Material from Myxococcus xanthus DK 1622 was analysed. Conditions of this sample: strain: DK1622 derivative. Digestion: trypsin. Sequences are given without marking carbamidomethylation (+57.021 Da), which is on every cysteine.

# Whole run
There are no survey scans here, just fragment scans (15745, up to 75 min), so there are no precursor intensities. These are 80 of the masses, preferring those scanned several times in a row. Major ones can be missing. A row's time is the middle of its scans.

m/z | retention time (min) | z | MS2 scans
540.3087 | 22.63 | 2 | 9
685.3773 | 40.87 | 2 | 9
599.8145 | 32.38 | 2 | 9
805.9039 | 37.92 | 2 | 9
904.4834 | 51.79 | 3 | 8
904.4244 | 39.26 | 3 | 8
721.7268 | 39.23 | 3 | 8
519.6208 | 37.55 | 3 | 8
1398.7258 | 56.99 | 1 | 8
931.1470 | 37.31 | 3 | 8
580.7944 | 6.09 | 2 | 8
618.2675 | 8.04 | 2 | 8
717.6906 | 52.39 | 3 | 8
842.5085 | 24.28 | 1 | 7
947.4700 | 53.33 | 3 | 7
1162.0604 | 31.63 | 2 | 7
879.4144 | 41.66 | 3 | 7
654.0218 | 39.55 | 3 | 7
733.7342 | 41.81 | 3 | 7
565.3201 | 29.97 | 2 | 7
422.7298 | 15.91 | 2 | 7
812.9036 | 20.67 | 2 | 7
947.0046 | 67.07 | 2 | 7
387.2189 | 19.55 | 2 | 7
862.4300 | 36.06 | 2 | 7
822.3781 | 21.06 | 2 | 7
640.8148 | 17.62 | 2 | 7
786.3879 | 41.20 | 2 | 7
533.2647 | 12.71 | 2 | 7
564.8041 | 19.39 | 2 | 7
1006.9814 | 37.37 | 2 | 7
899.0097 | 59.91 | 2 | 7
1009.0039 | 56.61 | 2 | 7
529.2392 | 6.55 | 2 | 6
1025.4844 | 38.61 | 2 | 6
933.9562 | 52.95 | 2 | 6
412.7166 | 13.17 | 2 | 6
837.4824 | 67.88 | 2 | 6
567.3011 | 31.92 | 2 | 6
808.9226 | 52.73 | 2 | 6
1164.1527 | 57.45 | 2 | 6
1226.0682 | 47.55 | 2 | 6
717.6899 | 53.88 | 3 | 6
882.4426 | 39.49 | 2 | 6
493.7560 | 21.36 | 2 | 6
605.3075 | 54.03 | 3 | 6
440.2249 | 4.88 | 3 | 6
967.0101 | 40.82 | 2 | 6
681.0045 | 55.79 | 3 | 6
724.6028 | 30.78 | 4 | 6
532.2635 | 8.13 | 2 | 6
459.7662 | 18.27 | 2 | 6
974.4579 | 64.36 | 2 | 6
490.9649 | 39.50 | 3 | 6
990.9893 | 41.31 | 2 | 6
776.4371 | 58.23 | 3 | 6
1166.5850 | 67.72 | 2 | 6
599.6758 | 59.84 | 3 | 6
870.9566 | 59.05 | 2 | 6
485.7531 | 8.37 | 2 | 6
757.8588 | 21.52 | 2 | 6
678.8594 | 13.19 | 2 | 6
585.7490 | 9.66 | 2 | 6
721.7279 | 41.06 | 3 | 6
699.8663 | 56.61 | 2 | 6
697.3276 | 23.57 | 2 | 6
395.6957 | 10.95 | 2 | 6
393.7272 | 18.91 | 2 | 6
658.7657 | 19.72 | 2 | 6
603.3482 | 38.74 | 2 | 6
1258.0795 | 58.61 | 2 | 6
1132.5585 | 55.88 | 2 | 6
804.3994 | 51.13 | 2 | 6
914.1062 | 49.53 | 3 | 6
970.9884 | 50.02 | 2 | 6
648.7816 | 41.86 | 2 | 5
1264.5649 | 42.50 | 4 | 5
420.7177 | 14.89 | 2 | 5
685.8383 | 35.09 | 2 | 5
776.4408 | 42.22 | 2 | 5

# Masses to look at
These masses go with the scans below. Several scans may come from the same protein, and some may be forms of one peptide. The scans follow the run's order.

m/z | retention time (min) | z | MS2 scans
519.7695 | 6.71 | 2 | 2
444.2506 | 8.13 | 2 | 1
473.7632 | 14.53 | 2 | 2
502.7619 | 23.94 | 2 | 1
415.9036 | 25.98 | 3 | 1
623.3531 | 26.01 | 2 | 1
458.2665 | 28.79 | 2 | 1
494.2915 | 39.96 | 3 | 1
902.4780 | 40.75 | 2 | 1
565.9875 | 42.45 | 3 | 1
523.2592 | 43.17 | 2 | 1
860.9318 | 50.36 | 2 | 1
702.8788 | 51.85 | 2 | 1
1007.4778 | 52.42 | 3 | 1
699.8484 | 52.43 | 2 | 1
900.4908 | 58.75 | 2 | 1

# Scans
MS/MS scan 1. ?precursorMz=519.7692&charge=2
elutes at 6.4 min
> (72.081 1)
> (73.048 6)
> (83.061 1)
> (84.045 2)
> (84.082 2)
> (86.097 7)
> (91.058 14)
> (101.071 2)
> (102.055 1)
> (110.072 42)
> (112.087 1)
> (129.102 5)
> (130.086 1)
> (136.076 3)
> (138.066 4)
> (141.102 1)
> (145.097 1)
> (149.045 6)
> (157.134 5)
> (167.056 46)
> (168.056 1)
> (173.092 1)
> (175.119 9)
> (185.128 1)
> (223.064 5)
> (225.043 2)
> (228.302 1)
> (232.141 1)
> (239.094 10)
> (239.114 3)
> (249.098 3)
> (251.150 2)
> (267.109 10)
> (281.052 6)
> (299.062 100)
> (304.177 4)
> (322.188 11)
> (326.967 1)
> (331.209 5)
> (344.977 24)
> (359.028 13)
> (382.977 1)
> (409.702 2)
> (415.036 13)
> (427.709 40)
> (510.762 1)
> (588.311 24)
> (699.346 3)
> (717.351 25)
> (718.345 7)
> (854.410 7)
Explained peaks: 110.072 -> Imm-H, 427.709 -> y8^2+, 717.351 -> y7, 588.311 -> y6, 322.188 -> b3, 175.119 -> y1, 86.097 -> Imm-L/I, 854.410 -> y8, 157.134 -> a2, 331.209 -> y3, 304.177 -> b3-H2O, 699.346 -> y7-H2O, 84.045 -> Imm-E-H2O, 232.141 -> y2, 112.087 -> Imm-R-NH3, 72.081 -> Imm-V, 510.762 -> precursor-H2O^2+, 102.055 -> Imm-E, 185.128 -> b2
First choice: ALHEGAEVGR [99%]

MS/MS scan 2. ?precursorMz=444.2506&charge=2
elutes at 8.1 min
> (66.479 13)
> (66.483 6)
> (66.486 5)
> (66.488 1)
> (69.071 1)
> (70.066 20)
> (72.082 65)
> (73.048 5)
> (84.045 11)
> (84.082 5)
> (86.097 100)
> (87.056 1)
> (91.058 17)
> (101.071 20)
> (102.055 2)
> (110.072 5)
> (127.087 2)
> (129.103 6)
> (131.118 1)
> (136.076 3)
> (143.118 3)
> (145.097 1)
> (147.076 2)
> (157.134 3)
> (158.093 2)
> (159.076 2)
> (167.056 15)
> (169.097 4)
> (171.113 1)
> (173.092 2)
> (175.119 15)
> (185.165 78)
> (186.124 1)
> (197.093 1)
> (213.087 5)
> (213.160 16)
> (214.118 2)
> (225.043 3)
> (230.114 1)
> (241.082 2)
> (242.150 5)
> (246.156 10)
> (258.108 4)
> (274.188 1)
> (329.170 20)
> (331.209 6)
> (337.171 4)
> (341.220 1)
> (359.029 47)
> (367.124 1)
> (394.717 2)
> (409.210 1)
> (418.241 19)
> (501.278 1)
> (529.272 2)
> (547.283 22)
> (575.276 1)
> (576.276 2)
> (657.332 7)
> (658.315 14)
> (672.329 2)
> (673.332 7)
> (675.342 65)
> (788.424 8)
Explained peaks: 86.097 -> Imm-L/I, 185.165 -> a2, 72.082 -> Imm-V, 675.342 -> y6, 547.283 -> y5, 329.170 -> y6-H2O^2+, 101.071 -> Imm-Q, 418.241 -> y4, 213.160 -> b2, 175.119 -> y1, 658.315 -> y6-NH3, 84.045 -> Imm-E-H2O, 788.424 -> y7, 657.332 -> y6-H2O, 331.209 -> y3, 242.150 -> internal IQ, 258.108 -> internal QE, 394.717 -> y7^2+, 529.272 -> y5-H2O, 158.093 -> y1-NH3, 102.055 -> Imm-E, 341.220 -> b3, 274.188 -> y2, 230.114 -> internal QE-CO
First choice: VIQESGVR [99%]

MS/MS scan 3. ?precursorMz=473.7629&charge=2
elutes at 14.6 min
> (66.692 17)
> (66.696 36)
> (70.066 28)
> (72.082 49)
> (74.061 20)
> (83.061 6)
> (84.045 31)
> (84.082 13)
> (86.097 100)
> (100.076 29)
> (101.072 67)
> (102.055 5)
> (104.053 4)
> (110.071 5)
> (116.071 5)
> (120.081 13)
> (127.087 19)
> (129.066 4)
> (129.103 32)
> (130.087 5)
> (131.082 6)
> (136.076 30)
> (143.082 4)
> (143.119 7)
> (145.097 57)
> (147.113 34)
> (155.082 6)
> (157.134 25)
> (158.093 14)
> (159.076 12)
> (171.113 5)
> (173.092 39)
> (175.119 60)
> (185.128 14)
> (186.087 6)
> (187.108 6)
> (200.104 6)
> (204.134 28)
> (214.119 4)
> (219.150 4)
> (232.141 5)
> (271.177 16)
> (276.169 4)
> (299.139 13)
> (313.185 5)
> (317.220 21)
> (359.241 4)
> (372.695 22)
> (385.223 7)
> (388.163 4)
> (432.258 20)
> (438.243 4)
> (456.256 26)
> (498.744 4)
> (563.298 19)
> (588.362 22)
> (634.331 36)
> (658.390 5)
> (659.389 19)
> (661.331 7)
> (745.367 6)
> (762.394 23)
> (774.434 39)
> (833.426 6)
Explained peaks: 86.097 -> Imm-L/I, 101.072 -> Imm-Q, 175.119 -> y1, 72.082 -> Imm-V, 634.331 -> y6, 84.045 -> Imm-Q-NH3, 157.134 -> a2, 762.394 -> y7, 372.695 -> y7-H2O^2+, 74.061 -> Imm-T, 432.258 -> y4, 563.298 -> y5, 158.093 -> y1-NH3, 185.128 -> b2, 745.367 -> y7-NH3, 833.426 -> y8, 313.185 -> b3, 276.169 -> y2, 104.053 -> Imm-M, 388.163 -> internal QAMG
First choice: LAQAMGVTR [90%]

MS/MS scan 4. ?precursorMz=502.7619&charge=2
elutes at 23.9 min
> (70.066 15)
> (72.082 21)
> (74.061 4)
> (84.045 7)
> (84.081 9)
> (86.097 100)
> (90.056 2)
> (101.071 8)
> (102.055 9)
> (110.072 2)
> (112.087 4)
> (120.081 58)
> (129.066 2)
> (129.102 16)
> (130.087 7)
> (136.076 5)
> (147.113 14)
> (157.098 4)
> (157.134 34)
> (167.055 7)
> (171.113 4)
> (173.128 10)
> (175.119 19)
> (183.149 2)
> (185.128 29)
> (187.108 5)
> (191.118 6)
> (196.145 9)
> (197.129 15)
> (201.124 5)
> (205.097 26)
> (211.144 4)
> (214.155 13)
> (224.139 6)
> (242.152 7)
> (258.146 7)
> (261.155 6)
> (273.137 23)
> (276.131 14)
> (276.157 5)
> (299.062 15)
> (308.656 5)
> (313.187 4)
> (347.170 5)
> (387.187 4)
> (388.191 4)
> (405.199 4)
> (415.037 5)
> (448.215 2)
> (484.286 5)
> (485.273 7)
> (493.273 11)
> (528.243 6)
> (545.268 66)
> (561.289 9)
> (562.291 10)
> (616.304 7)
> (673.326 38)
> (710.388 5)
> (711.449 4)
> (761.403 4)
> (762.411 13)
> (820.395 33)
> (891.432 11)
Explained peaks: 86.097 -> Imm-L/I, 545.268 -> y5, 120.081 -> Imm-F, 673.326 -> y7, 157.134 -> a2, 820.395 -> y8, 185.128 -> b2, 205.097 -> internal FG, 273.137 -> y5^2+, 175.119 -> y1, 70.066 -> Imm-P, 891.432 -> y9, 102.055 -> Imm-E, 101.071 -> internal GA-CO, 84.045 -> Imm-E-H2O, 616.304 -> y6, 528.243 -> y5-NH3, 308.656 -> y6^2+, 347.170 -> internal AFGA, 112.087 -> Imm-R-NH3, 129.066 -> internal GA, 448.215 -> y4
First choice: LAFGAPGSER [99%]

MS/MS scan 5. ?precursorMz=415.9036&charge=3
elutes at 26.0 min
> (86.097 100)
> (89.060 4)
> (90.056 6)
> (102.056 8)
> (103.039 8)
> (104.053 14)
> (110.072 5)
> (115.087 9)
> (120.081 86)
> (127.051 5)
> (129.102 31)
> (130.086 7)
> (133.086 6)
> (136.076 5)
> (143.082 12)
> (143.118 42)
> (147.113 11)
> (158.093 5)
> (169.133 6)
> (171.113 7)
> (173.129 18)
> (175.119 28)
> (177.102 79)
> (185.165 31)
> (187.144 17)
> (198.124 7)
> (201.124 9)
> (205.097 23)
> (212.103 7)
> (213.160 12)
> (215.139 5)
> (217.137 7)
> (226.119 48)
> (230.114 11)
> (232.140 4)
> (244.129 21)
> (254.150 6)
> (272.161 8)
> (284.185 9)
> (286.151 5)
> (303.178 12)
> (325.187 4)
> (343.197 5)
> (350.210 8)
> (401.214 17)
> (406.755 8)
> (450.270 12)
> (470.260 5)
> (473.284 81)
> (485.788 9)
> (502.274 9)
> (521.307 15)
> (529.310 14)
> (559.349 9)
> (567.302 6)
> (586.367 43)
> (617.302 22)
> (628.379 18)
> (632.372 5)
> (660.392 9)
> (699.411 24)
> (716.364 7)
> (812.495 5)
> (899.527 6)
Explained peaks: 86.097 -> Imm-L/I, 120.081 -> Imm-F, 177.102 -> a2, 143.118 -> internal AV-CO, 175.119 -> y1, 699.411 -> y6, 205.097 -> b2, 173.129 -> internal SL-CO, 628.379 -> y5, 401.214 -> y3, 521.307 -> y10^2+, 529.310 -> y4, 143.082 -> internal AA, 450.270 -> y8^2+, 230.114 -> internal AAS, 115.087 -> internal AA-CO, 485.788 -> y9^2+, 201.124 -> internal SL, 272.161 -> internal ASL, 406.755 -> y7^2+, 350.210 -> y6^2+, 102.056 -> Imm-E, 212.103 -> internal AAS-H2O, 171.113 -> internal AV, 899.527 -> y8, 254.150 -> internal ASL-H2O, 286.151 -> y2-H2O, 158.093 -> y1-NH3, 343.197 -> internal AASL, 812.495 -> y7
First choice: GFAASLAVKPER [99%]

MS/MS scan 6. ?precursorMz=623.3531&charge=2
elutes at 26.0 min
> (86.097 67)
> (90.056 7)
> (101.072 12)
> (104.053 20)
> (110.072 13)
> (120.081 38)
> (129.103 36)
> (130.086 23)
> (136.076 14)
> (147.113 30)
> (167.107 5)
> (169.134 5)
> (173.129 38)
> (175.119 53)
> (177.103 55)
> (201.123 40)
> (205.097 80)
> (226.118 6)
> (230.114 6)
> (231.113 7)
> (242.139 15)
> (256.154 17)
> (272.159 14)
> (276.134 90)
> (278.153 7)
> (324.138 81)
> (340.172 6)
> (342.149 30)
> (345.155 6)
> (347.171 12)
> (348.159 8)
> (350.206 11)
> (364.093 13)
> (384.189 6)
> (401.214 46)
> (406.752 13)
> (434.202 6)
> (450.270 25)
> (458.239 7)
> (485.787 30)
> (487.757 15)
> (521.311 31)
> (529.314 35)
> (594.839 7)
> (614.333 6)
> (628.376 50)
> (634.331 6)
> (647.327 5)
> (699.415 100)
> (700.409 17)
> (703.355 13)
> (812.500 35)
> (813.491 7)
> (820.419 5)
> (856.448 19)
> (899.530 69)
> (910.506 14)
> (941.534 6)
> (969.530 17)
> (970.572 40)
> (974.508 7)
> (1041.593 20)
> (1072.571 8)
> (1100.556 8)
The same neutral mass as scan 5, at another charge and at about the same time. Shared peaks include scan 5's y6, y6^2+, y7, y7^2+, y8, y8^2+, y9^2+ and y10^2+.
Explained peaks: 699.415 -> y6, 276.134 -> b3, 205.097 -> b2, 899.530 -> y8, 86.097 -> Imm-L/I, 177.103 -> a2, 175.119 -> y1, 628.376 -> y5, 401.214 -> y3, 970.572 -> y9, 201.123 -> internal SL, 120.081 -> Imm-F, 173.129 -> internal SL-CO, 529.314 -> y4, 812.500 -> y7, 521.311 -> y10^2+, 485.787 -> y9^2+, 450.270 -> y8^2+, 1041.593 -> y10, 272.159 -> internal ASL, 406.752 -> y7^2+, 347.171 -> b4, 350.206 -> y6^2+, 594.839 -> y11^2+, 434.202 -> b5, 384.189 -> y3-NH3, 230.114 -> internal AAS
First choice: GFAASLAVKPER [99%]

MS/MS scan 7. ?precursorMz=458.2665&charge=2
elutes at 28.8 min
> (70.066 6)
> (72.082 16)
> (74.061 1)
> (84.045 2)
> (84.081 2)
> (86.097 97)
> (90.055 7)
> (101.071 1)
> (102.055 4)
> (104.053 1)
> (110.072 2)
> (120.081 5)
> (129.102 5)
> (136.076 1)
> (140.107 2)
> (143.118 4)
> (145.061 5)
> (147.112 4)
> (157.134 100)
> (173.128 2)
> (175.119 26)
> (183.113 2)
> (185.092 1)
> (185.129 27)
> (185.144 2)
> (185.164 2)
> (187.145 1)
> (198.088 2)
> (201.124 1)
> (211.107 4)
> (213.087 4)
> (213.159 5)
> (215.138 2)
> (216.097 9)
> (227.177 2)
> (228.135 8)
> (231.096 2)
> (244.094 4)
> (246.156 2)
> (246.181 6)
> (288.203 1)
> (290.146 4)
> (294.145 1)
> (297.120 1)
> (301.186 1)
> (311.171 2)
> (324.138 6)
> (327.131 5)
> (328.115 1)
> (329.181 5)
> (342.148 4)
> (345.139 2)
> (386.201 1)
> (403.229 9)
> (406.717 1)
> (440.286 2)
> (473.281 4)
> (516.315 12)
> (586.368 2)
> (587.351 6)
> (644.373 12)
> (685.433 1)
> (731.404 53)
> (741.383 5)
Explained peaks: 157.134 -> a2, 86.097 -> Imm-L/I, 731.404 -> y7, 185.129 -> b2, 175.119 -> y1, 644.373 -> y6, 516.315 -> y4, 403.229 -> y3, 216.097 -> internal SGA, 587.351 -> y5, 145.061 -> internal SG, 329.181 -> b4, 290.146 -> y2, 173.128 -> internal LS-CO, 183.113 -> internal LS-H2O, 227.177 -> internal LL, 198.088 -> internal SGA-H2O, 311.171 -> b4-H2O, 386.201 -> y3-NH3, 201.124 -> internal LS, 301.186 -> a4
First choice: ALSGALLDR [99%]

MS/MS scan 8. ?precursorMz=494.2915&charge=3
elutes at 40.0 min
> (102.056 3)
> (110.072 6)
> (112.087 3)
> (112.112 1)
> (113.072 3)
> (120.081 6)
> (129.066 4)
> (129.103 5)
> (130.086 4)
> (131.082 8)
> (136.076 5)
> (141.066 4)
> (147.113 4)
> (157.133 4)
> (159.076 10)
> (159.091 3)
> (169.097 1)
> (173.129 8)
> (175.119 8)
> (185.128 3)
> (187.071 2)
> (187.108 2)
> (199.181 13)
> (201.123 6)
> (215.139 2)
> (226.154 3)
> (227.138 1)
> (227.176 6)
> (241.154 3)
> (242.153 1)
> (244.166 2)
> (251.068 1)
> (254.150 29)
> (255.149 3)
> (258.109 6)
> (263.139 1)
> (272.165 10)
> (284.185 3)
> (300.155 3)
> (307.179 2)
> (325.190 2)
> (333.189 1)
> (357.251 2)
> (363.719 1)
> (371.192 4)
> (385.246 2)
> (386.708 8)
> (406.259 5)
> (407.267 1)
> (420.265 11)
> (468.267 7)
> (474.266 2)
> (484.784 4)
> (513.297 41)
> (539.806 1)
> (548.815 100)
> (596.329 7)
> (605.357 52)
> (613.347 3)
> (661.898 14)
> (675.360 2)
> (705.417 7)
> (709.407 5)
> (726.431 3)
Explained peaks: 548.815 -> y10^2+, 605.357 -> b12^2+, 513.297 -> b6, 254.150 -> b3-H2O, 661.898 -> y12^2+, 199.181 -> internal LL-CO, 420.265 -> y7^2+, 159.076 -> b2, 272.165 -> b3, 173.129 -> internal SL-CO, 131.082 -> a2, 175.119 -> y1, 705.417 -> y13^2+, 596.329 -> y5-NH3, 468.267 -> y4-NH3, 258.109 -> internal AGE, 227.176 -> internal LL, 201.123 -> internal SL, 709.407 -> y6-NH3, 157.133 -> internal LA-CO, 371.192 -> internal LAGE, 484.784 -> y8^2+, 141.066 -> b2-H2O, 129.066 -> internal AG, 300.155 -> internal GEL, 185.128 -> internal LA, 255.149 -> y2-NH3, 726.431 -> y6, 613.347 -> y5, 112.087 -> Imm-R-NH3, 102.056 -> Imm-E, 187.071 -> internal GE, 307.179 -> y5^2+, 244.166 -> a3, 385.246 -> b4, 357.251 -> a4, 363.719 -> y6^2+, 539.806 -> y10-H2O^2+
First choice: ASLLAGELLQGRPR [99%]

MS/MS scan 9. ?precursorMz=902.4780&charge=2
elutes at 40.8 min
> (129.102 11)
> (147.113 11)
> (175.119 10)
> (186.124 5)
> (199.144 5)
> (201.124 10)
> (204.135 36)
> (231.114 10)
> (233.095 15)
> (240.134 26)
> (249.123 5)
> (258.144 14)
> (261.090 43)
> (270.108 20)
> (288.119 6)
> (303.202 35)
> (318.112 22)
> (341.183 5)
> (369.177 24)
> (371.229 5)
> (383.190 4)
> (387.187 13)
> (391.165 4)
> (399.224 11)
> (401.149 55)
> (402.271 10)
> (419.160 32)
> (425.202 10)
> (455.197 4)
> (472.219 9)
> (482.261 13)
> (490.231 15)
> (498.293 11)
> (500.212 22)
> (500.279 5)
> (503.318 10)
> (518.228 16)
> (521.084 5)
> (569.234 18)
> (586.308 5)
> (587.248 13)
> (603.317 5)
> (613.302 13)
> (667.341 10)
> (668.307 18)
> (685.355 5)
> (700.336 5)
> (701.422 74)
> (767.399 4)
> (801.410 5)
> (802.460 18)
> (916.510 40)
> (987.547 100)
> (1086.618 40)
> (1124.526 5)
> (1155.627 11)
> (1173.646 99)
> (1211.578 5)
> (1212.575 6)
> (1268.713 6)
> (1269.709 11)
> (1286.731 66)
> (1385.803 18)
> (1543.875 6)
Explained peaks: 987.547 -> y10, 1173.646 -> y12, 701.422 -> y7, 1286.731 -> y13, 401.149 -> b4-H2O, 261.090 -> b2, 1086.618 -> y11, 916.510 -> y9, 204.135 -> y2, 303.202 -> y3, 419.160 -> b4, 240.134 -> internal GTV-H2O, 318.112 -> b3, 500.212 -> b5-H2O, 270.108 -> internal EGT-H2O, 1385.803 -> y14, 802.460 -> y8, 518.228 -> b5, 490.231 -> a5, 233.095 -> a2, 258.144 -> internal GTV, 387.187 -> internal EGTV, 613.302 -> b6-H2O, 399.224 -> internal PTTV, 129.102 -> y1-H2O, 147.113 -> y1, 1269.709 -> y13-NH3, 1155.627 -> y12-H2O, 498.293 -> internal PTTVV, 201.124 -> internal TV, 402.271 -> y4, 503.318 -> y5, 288.119 -> internal EGT, 1268.713 -> y13-H2O, 1543.875 -> y16, 700.336 -> b7-H2O, 199.144 -> internal VV, 371.229 -> internal GTVL, 186.124 -> y2-H2O, 391.165 -> a4
First choice: MEGTVLSVANTPTTVVGK [99%]

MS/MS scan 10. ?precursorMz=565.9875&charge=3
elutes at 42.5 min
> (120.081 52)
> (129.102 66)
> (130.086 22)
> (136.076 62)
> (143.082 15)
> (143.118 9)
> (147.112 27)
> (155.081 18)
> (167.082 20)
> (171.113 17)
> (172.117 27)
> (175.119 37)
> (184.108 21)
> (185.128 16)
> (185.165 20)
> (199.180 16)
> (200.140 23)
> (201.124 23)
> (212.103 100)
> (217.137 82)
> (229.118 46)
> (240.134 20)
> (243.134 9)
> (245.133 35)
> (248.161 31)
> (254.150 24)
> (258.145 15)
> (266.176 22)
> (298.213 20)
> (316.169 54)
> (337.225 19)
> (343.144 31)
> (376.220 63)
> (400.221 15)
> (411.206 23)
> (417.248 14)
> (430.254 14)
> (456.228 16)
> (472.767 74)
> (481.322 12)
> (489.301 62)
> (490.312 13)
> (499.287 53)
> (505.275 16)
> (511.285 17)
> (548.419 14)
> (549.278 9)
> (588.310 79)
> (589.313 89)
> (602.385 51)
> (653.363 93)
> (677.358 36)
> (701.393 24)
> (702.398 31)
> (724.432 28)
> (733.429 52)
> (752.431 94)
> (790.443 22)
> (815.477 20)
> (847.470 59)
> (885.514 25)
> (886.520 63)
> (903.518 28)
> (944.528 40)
Explained peaks: 752.431 -> b8, 653.363 -> b7, 472.767 -> y9^2+, 129.102 -> y1-H2O, 376.220 -> y4, 489.301 -> y5, 847.470 -> y8, 499.287 -> b5, 733.429 -> y7, 602.385 -> y6, 944.528 -> y9, 248.161 -> y2, 343.144 -> internal PNM, 724.432 -> a8, 147.112 -> y1, 254.150 -> internal VPG, 130.086 -> y1-NH3, 456.228 -> internal PNML, 400.221 -> b4, 143.082 -> b2
First choice: AAEKVPGVPNMLLGATK [99%]

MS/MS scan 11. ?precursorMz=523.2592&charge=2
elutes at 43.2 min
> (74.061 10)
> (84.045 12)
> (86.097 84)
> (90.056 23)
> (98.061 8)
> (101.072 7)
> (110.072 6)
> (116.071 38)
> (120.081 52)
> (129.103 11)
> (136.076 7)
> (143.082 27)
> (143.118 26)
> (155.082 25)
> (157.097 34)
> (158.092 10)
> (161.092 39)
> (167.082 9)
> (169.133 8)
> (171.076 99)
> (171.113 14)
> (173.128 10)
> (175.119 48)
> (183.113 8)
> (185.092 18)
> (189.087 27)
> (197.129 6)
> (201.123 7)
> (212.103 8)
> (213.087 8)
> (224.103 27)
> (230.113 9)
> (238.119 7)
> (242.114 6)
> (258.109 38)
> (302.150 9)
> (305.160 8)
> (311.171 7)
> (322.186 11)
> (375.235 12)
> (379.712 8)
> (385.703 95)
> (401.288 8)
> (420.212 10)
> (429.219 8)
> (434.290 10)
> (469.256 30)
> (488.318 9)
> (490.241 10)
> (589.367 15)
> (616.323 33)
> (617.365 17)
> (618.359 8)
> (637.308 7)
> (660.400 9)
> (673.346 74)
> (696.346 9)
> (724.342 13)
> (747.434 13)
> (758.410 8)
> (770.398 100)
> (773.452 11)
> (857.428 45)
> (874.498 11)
Explained peaks: 770.398 -> y6, 171.076 -> b2-H2O, 385.703 -> y6^2+, 673.346 -> y5, 120.081 -> Imm-F, 175.119 -> y1, 857.428 -> y7, 161.092 -> a2, 258.109 -> b3-H2O, 157.097 -> internal SP-CO, 616.323 -> y4, 469.256 -> y3, 189.087 -> b2, 224.103 -> internal SPG-H2O, 155.082 -> internal PG, 185.092 -> internal SP, 322.186 -> y2, 158.092 -> y1-NH3, 74.061 -> Imm-T, 420.212 -> y7-H2O^2+, 302.150 -> internal PGF, 167.082 -> internal SP-H2O, 429.219 -> y7^2+, 305.160 -> y2-NH3, 242.114 -> internal SPG
First choice: STSPGFFFR [99%]
Probably mixed in: GRFEFSPSATLSLR/3 at m/z 523.28, with 375.235 -> y3, 488.318 -> y4, 490.241 -> b4, 589.367 -> y5, 637.308 -> b5, 660.400 -> y6, 724.342 -> b6, 747.434 -> y7

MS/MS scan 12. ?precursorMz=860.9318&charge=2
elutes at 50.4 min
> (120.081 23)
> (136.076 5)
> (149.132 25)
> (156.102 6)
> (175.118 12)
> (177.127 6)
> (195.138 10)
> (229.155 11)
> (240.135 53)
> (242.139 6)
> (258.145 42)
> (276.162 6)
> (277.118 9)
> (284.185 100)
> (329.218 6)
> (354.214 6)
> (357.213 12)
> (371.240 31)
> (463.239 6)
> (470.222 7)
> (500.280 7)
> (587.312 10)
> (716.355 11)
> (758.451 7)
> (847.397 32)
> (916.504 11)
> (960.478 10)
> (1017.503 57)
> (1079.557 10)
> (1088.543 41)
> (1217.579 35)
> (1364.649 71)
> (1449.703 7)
Explained peaks: 1364.649 -> y12, 1017.503 -> y9, 240.135 -> b3-H2O, 258.145 -> b3, 1088.543 -> y10, 1217.579 -> y11, 847.397 -> y7, 371.240 -> y3, 120.081 -> Imm-F, 175.118 -> y1, 357.213 -> b4, 716.355 -> y6, 960.478 -> y8, 587.312 -> y5, 277.118 -> internal FE, 500.280 -> y4, 329.218 -> a4, 354.214 -> y3-NH3
First choice: GSIVFEAGLMESEPVR [99%]

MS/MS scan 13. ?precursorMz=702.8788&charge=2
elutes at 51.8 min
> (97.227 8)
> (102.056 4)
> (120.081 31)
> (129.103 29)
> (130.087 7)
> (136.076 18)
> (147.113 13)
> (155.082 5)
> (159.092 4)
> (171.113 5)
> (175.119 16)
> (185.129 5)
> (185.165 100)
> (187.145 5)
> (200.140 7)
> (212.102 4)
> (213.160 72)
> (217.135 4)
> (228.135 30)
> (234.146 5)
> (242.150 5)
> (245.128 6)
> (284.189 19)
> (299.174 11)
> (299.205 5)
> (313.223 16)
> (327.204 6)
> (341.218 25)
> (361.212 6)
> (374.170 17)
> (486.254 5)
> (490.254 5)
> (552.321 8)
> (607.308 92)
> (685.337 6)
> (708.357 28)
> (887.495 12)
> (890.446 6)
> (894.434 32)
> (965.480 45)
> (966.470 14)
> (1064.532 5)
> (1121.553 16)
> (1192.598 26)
Explained peaks: 185.165 -> a2, 607.308 -> y5, 213.160 -> b2, 965.480 -> y8, 894.434 -> y7, 120.081 -> Imm-F, 228.135 -> internal AGV, 129.103 -> y1-H2O, 708.357 -> y6, 1192.598 -> y11, 341.218 -> b4, 374.170 -> internal PFE, 1121.553 -> y10, 313.223 -> a4, 147.113 -> y1, 299.174 -> internal AGVA, 130.087 -> y1-NH3, 245.128 -> internal PF, 1064.532 -> y9, 234.146 -> y2, 171.113 -> internal VA, 185.129 -> internal LA, 242.150 -> internal LAG, 159.092 -> Imm-W, 217.135 -> internal PF-CO, 102.056 -> Imm-E
First choice: VLAGVAWTPFESK [99%]

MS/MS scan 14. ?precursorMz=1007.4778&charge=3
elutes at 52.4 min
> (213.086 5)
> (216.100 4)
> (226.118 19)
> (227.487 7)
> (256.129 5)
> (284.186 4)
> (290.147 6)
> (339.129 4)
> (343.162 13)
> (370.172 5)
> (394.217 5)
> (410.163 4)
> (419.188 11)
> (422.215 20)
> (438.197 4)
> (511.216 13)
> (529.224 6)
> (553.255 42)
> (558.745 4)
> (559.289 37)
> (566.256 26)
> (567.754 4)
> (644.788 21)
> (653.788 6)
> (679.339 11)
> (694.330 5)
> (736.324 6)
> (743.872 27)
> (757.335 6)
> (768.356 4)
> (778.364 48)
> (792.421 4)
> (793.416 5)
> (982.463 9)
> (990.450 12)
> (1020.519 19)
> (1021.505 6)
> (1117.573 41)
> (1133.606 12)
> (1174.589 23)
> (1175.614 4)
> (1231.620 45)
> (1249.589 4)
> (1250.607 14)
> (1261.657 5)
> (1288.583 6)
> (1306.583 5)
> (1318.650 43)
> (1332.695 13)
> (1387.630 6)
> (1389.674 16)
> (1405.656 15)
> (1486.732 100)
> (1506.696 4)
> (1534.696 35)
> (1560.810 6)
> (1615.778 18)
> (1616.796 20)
Explained peaks: 1486.732 -> y14, 778.364 -> b8, 1231.620 -> y11, 1318.650 -> y12, 553.255 -> b6, 1117.573 -> y9, 559.289 -> y9^2+, 1534.696 -> b16, 743.872 -> y14^2+, 566.256 -> y4, 1174.589 -> y10, 644.788 -> b14-H2O^2+, 422.215 -> b5, 226.118 -> internal PQ, 1020.519 -> y8, 1615.778 -> y15, 1389.674 -> y13, 1405.656 -> b15, 990.450 -> b10, 679.339 -> y5, 419.188 -> y3, 653.788 -> b14^2+, 1387.630 -> b15-H2O, 1288.583 -> b14-H2O, 290.147 -> y2, 529.224 -> internal PDGSAT, 694.330 -> b15-H2O^2+, 1306.583 -> b14, 256.129 -> internal PAS, 370.172 -> internal PASGG, 394.217 -> a5, 213.086 -> internal PD, 1506.696 -> a16, 792.421 -> y6, 567.754 -> b12^2+, 558.745 -> b12-H2O^2+, 438.197 -> internal PQPD, 216.100 -> internal GSA
First choice: AGHGVMPQPDGSATVEPASGGPPMLLFEDR [99%]

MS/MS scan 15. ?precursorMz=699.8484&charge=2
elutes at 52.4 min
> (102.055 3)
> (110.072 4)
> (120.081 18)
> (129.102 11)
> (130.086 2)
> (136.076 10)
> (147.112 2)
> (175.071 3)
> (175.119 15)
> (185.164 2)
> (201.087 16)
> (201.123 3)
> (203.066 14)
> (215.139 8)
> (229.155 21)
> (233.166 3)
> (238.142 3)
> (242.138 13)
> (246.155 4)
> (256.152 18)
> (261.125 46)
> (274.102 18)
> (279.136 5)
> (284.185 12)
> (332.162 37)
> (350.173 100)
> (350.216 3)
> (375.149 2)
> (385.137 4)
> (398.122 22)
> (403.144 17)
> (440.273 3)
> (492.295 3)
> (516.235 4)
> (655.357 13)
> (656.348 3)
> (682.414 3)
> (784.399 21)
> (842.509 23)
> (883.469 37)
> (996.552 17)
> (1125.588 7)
Explained peaks: 883.469 -> y7, 784.399 -> y6, 274.102 -> b3, 120.081 -> Imm-F, 403.144 -> b4, 996.552 -> y8, 175.119 -> y1, 203.066 -> b2, 655.357 -> y5, 136.076 -> Imm-Y, 1125.588 -> y9, 516.235 -> b5, 246.155 -> y2, 385.137 -> b4-H2O, 175.071 -> a2, 102.055 -> Imm-E, 492.295 -> y4, 375.149 -> a4
First choice: SDAEIVEYFVAR [99%]

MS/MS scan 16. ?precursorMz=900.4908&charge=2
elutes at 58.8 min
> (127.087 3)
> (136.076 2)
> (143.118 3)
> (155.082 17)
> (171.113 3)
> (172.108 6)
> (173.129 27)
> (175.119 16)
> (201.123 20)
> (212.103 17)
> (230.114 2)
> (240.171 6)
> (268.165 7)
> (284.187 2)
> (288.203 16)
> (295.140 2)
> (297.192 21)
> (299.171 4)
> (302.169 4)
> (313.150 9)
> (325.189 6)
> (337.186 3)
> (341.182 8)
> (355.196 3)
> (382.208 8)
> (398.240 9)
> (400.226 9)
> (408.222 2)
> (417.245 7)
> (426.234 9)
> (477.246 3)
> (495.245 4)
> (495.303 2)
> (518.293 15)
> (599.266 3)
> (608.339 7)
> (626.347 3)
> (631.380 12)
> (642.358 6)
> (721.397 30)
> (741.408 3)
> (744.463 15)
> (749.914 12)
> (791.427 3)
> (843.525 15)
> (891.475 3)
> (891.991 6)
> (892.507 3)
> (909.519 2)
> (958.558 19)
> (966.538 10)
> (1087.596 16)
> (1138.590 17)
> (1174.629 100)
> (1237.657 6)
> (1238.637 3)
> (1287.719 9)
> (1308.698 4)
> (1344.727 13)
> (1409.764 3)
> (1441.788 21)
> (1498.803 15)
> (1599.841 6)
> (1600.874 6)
Explained peaks: 1174.629 -> y10, 721.397 -> y13^2+, 173.129 -> a2, 1441.788 -> y13, 201.123 -> b2, 958.558 -> y8, 212.103 -> internal GPG, 155.082 -> internal GP, 1087.596 -> y9, 288.203 -> y2, 175.119 -> y1, 518.293 -> y4, 843.525 -> y7, 1498.803 -> y14, 744.463 -> y6, 1344.727 -> y12, 749.914 -> y14^2+, 631.380 -> y5, 1287.719 -> y11, 313.150 -> internal TGPG, 400.226 -> y3-NH3, 341.182 -> b4-H2O, 417.245 -> y3, 608.339 -> b7-H2O, 268.165 -> internal PGI, 891.991 -> precursor-NH3^2+, 1599.841 -> y15, 325.189 -> internal GPGI, 302.169 -> b3, 171.113 -> internal GI, 626.347 -> b7, 355.196 -> internal PGIS, 741.408 -> y14-NH3^2+, 791.427 -> y15-H2O^2+, 143.118 -> internal GI-CO, 127.087 -> internal GP-CO, 891.475 -> precursor-H2O^2+, 599.266 -> internal PGISED
First choice: SLTGPGISEDVLLTELR [99%]

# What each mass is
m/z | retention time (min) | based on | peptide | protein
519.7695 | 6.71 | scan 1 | ALHEGAEVGR | Lipoprotein (Q1D991)
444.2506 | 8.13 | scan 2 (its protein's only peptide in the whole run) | VIQESGVR | RDD domain protein (Q1D9I6) (rests on one peptide)
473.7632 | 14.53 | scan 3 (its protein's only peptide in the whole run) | LAQAMGVTR | YcaO-like fatty acid binding domain protein (Q1D9Q6) (rests on one peptide)
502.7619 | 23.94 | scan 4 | LAFGAPGSER | Lipoprotein (Q1D991)
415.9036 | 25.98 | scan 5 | GFAASLAVKPER | Lipoprotein (Q1D991)
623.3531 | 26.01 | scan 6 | GFAASLAVKPER | Lipoprotein (Q1D991)
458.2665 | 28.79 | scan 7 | ALSGALLDR | Lipoprotein (Q1D991)
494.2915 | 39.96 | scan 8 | ASLLAGELLQGRPR | Lipoprotein (Q1D991)
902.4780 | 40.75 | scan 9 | MEGTVLSVANTPTTVVGK | Lipoprotein (Q1D368)
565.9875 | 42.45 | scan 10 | AAEKVPGVPNMLLGATK | Lipoprotein (Q1D991)
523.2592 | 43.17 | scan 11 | STSPGFFFR | Lipoprotein (Q1D368)
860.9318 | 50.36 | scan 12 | GSIVFEAGLMESEPVR | Lipoprotein (Q1D991)
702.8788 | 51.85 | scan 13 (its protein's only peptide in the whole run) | VLAGVAWTPFESK | OmpA domain protein (Q1D4J4) (rests on one peptide)
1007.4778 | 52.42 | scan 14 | AGHGVMPQPDGSATVEPASGGPPMLLFEDR | Lipoprotein (Q1D991)
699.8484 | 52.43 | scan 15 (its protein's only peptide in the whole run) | SDAEIVEYFVAR | Cytochrome c-type biogenesis protein (Q1D7D9) (rests on one peptide)
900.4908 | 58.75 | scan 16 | SLTGPGISEDVLLTELR | Lipoprotein (Q1D991)

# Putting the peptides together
- Scans 1, 4, 5, 6, 7, 8, 10, 12, 14 and 16: 9 peptides of Lipoprotein (MXAN_2563, Q1D991). These scans cover residues 90-99, 211-240, 279-295, 325-336, 384-393, 444-459, 502-515 and 551-576 of its 610 residues.
- Scans 9 and 11: 2 peptides of Lipoprotein (MXAN_4743, Q1D368). These scans cover residues 102-128 of its 192 residues.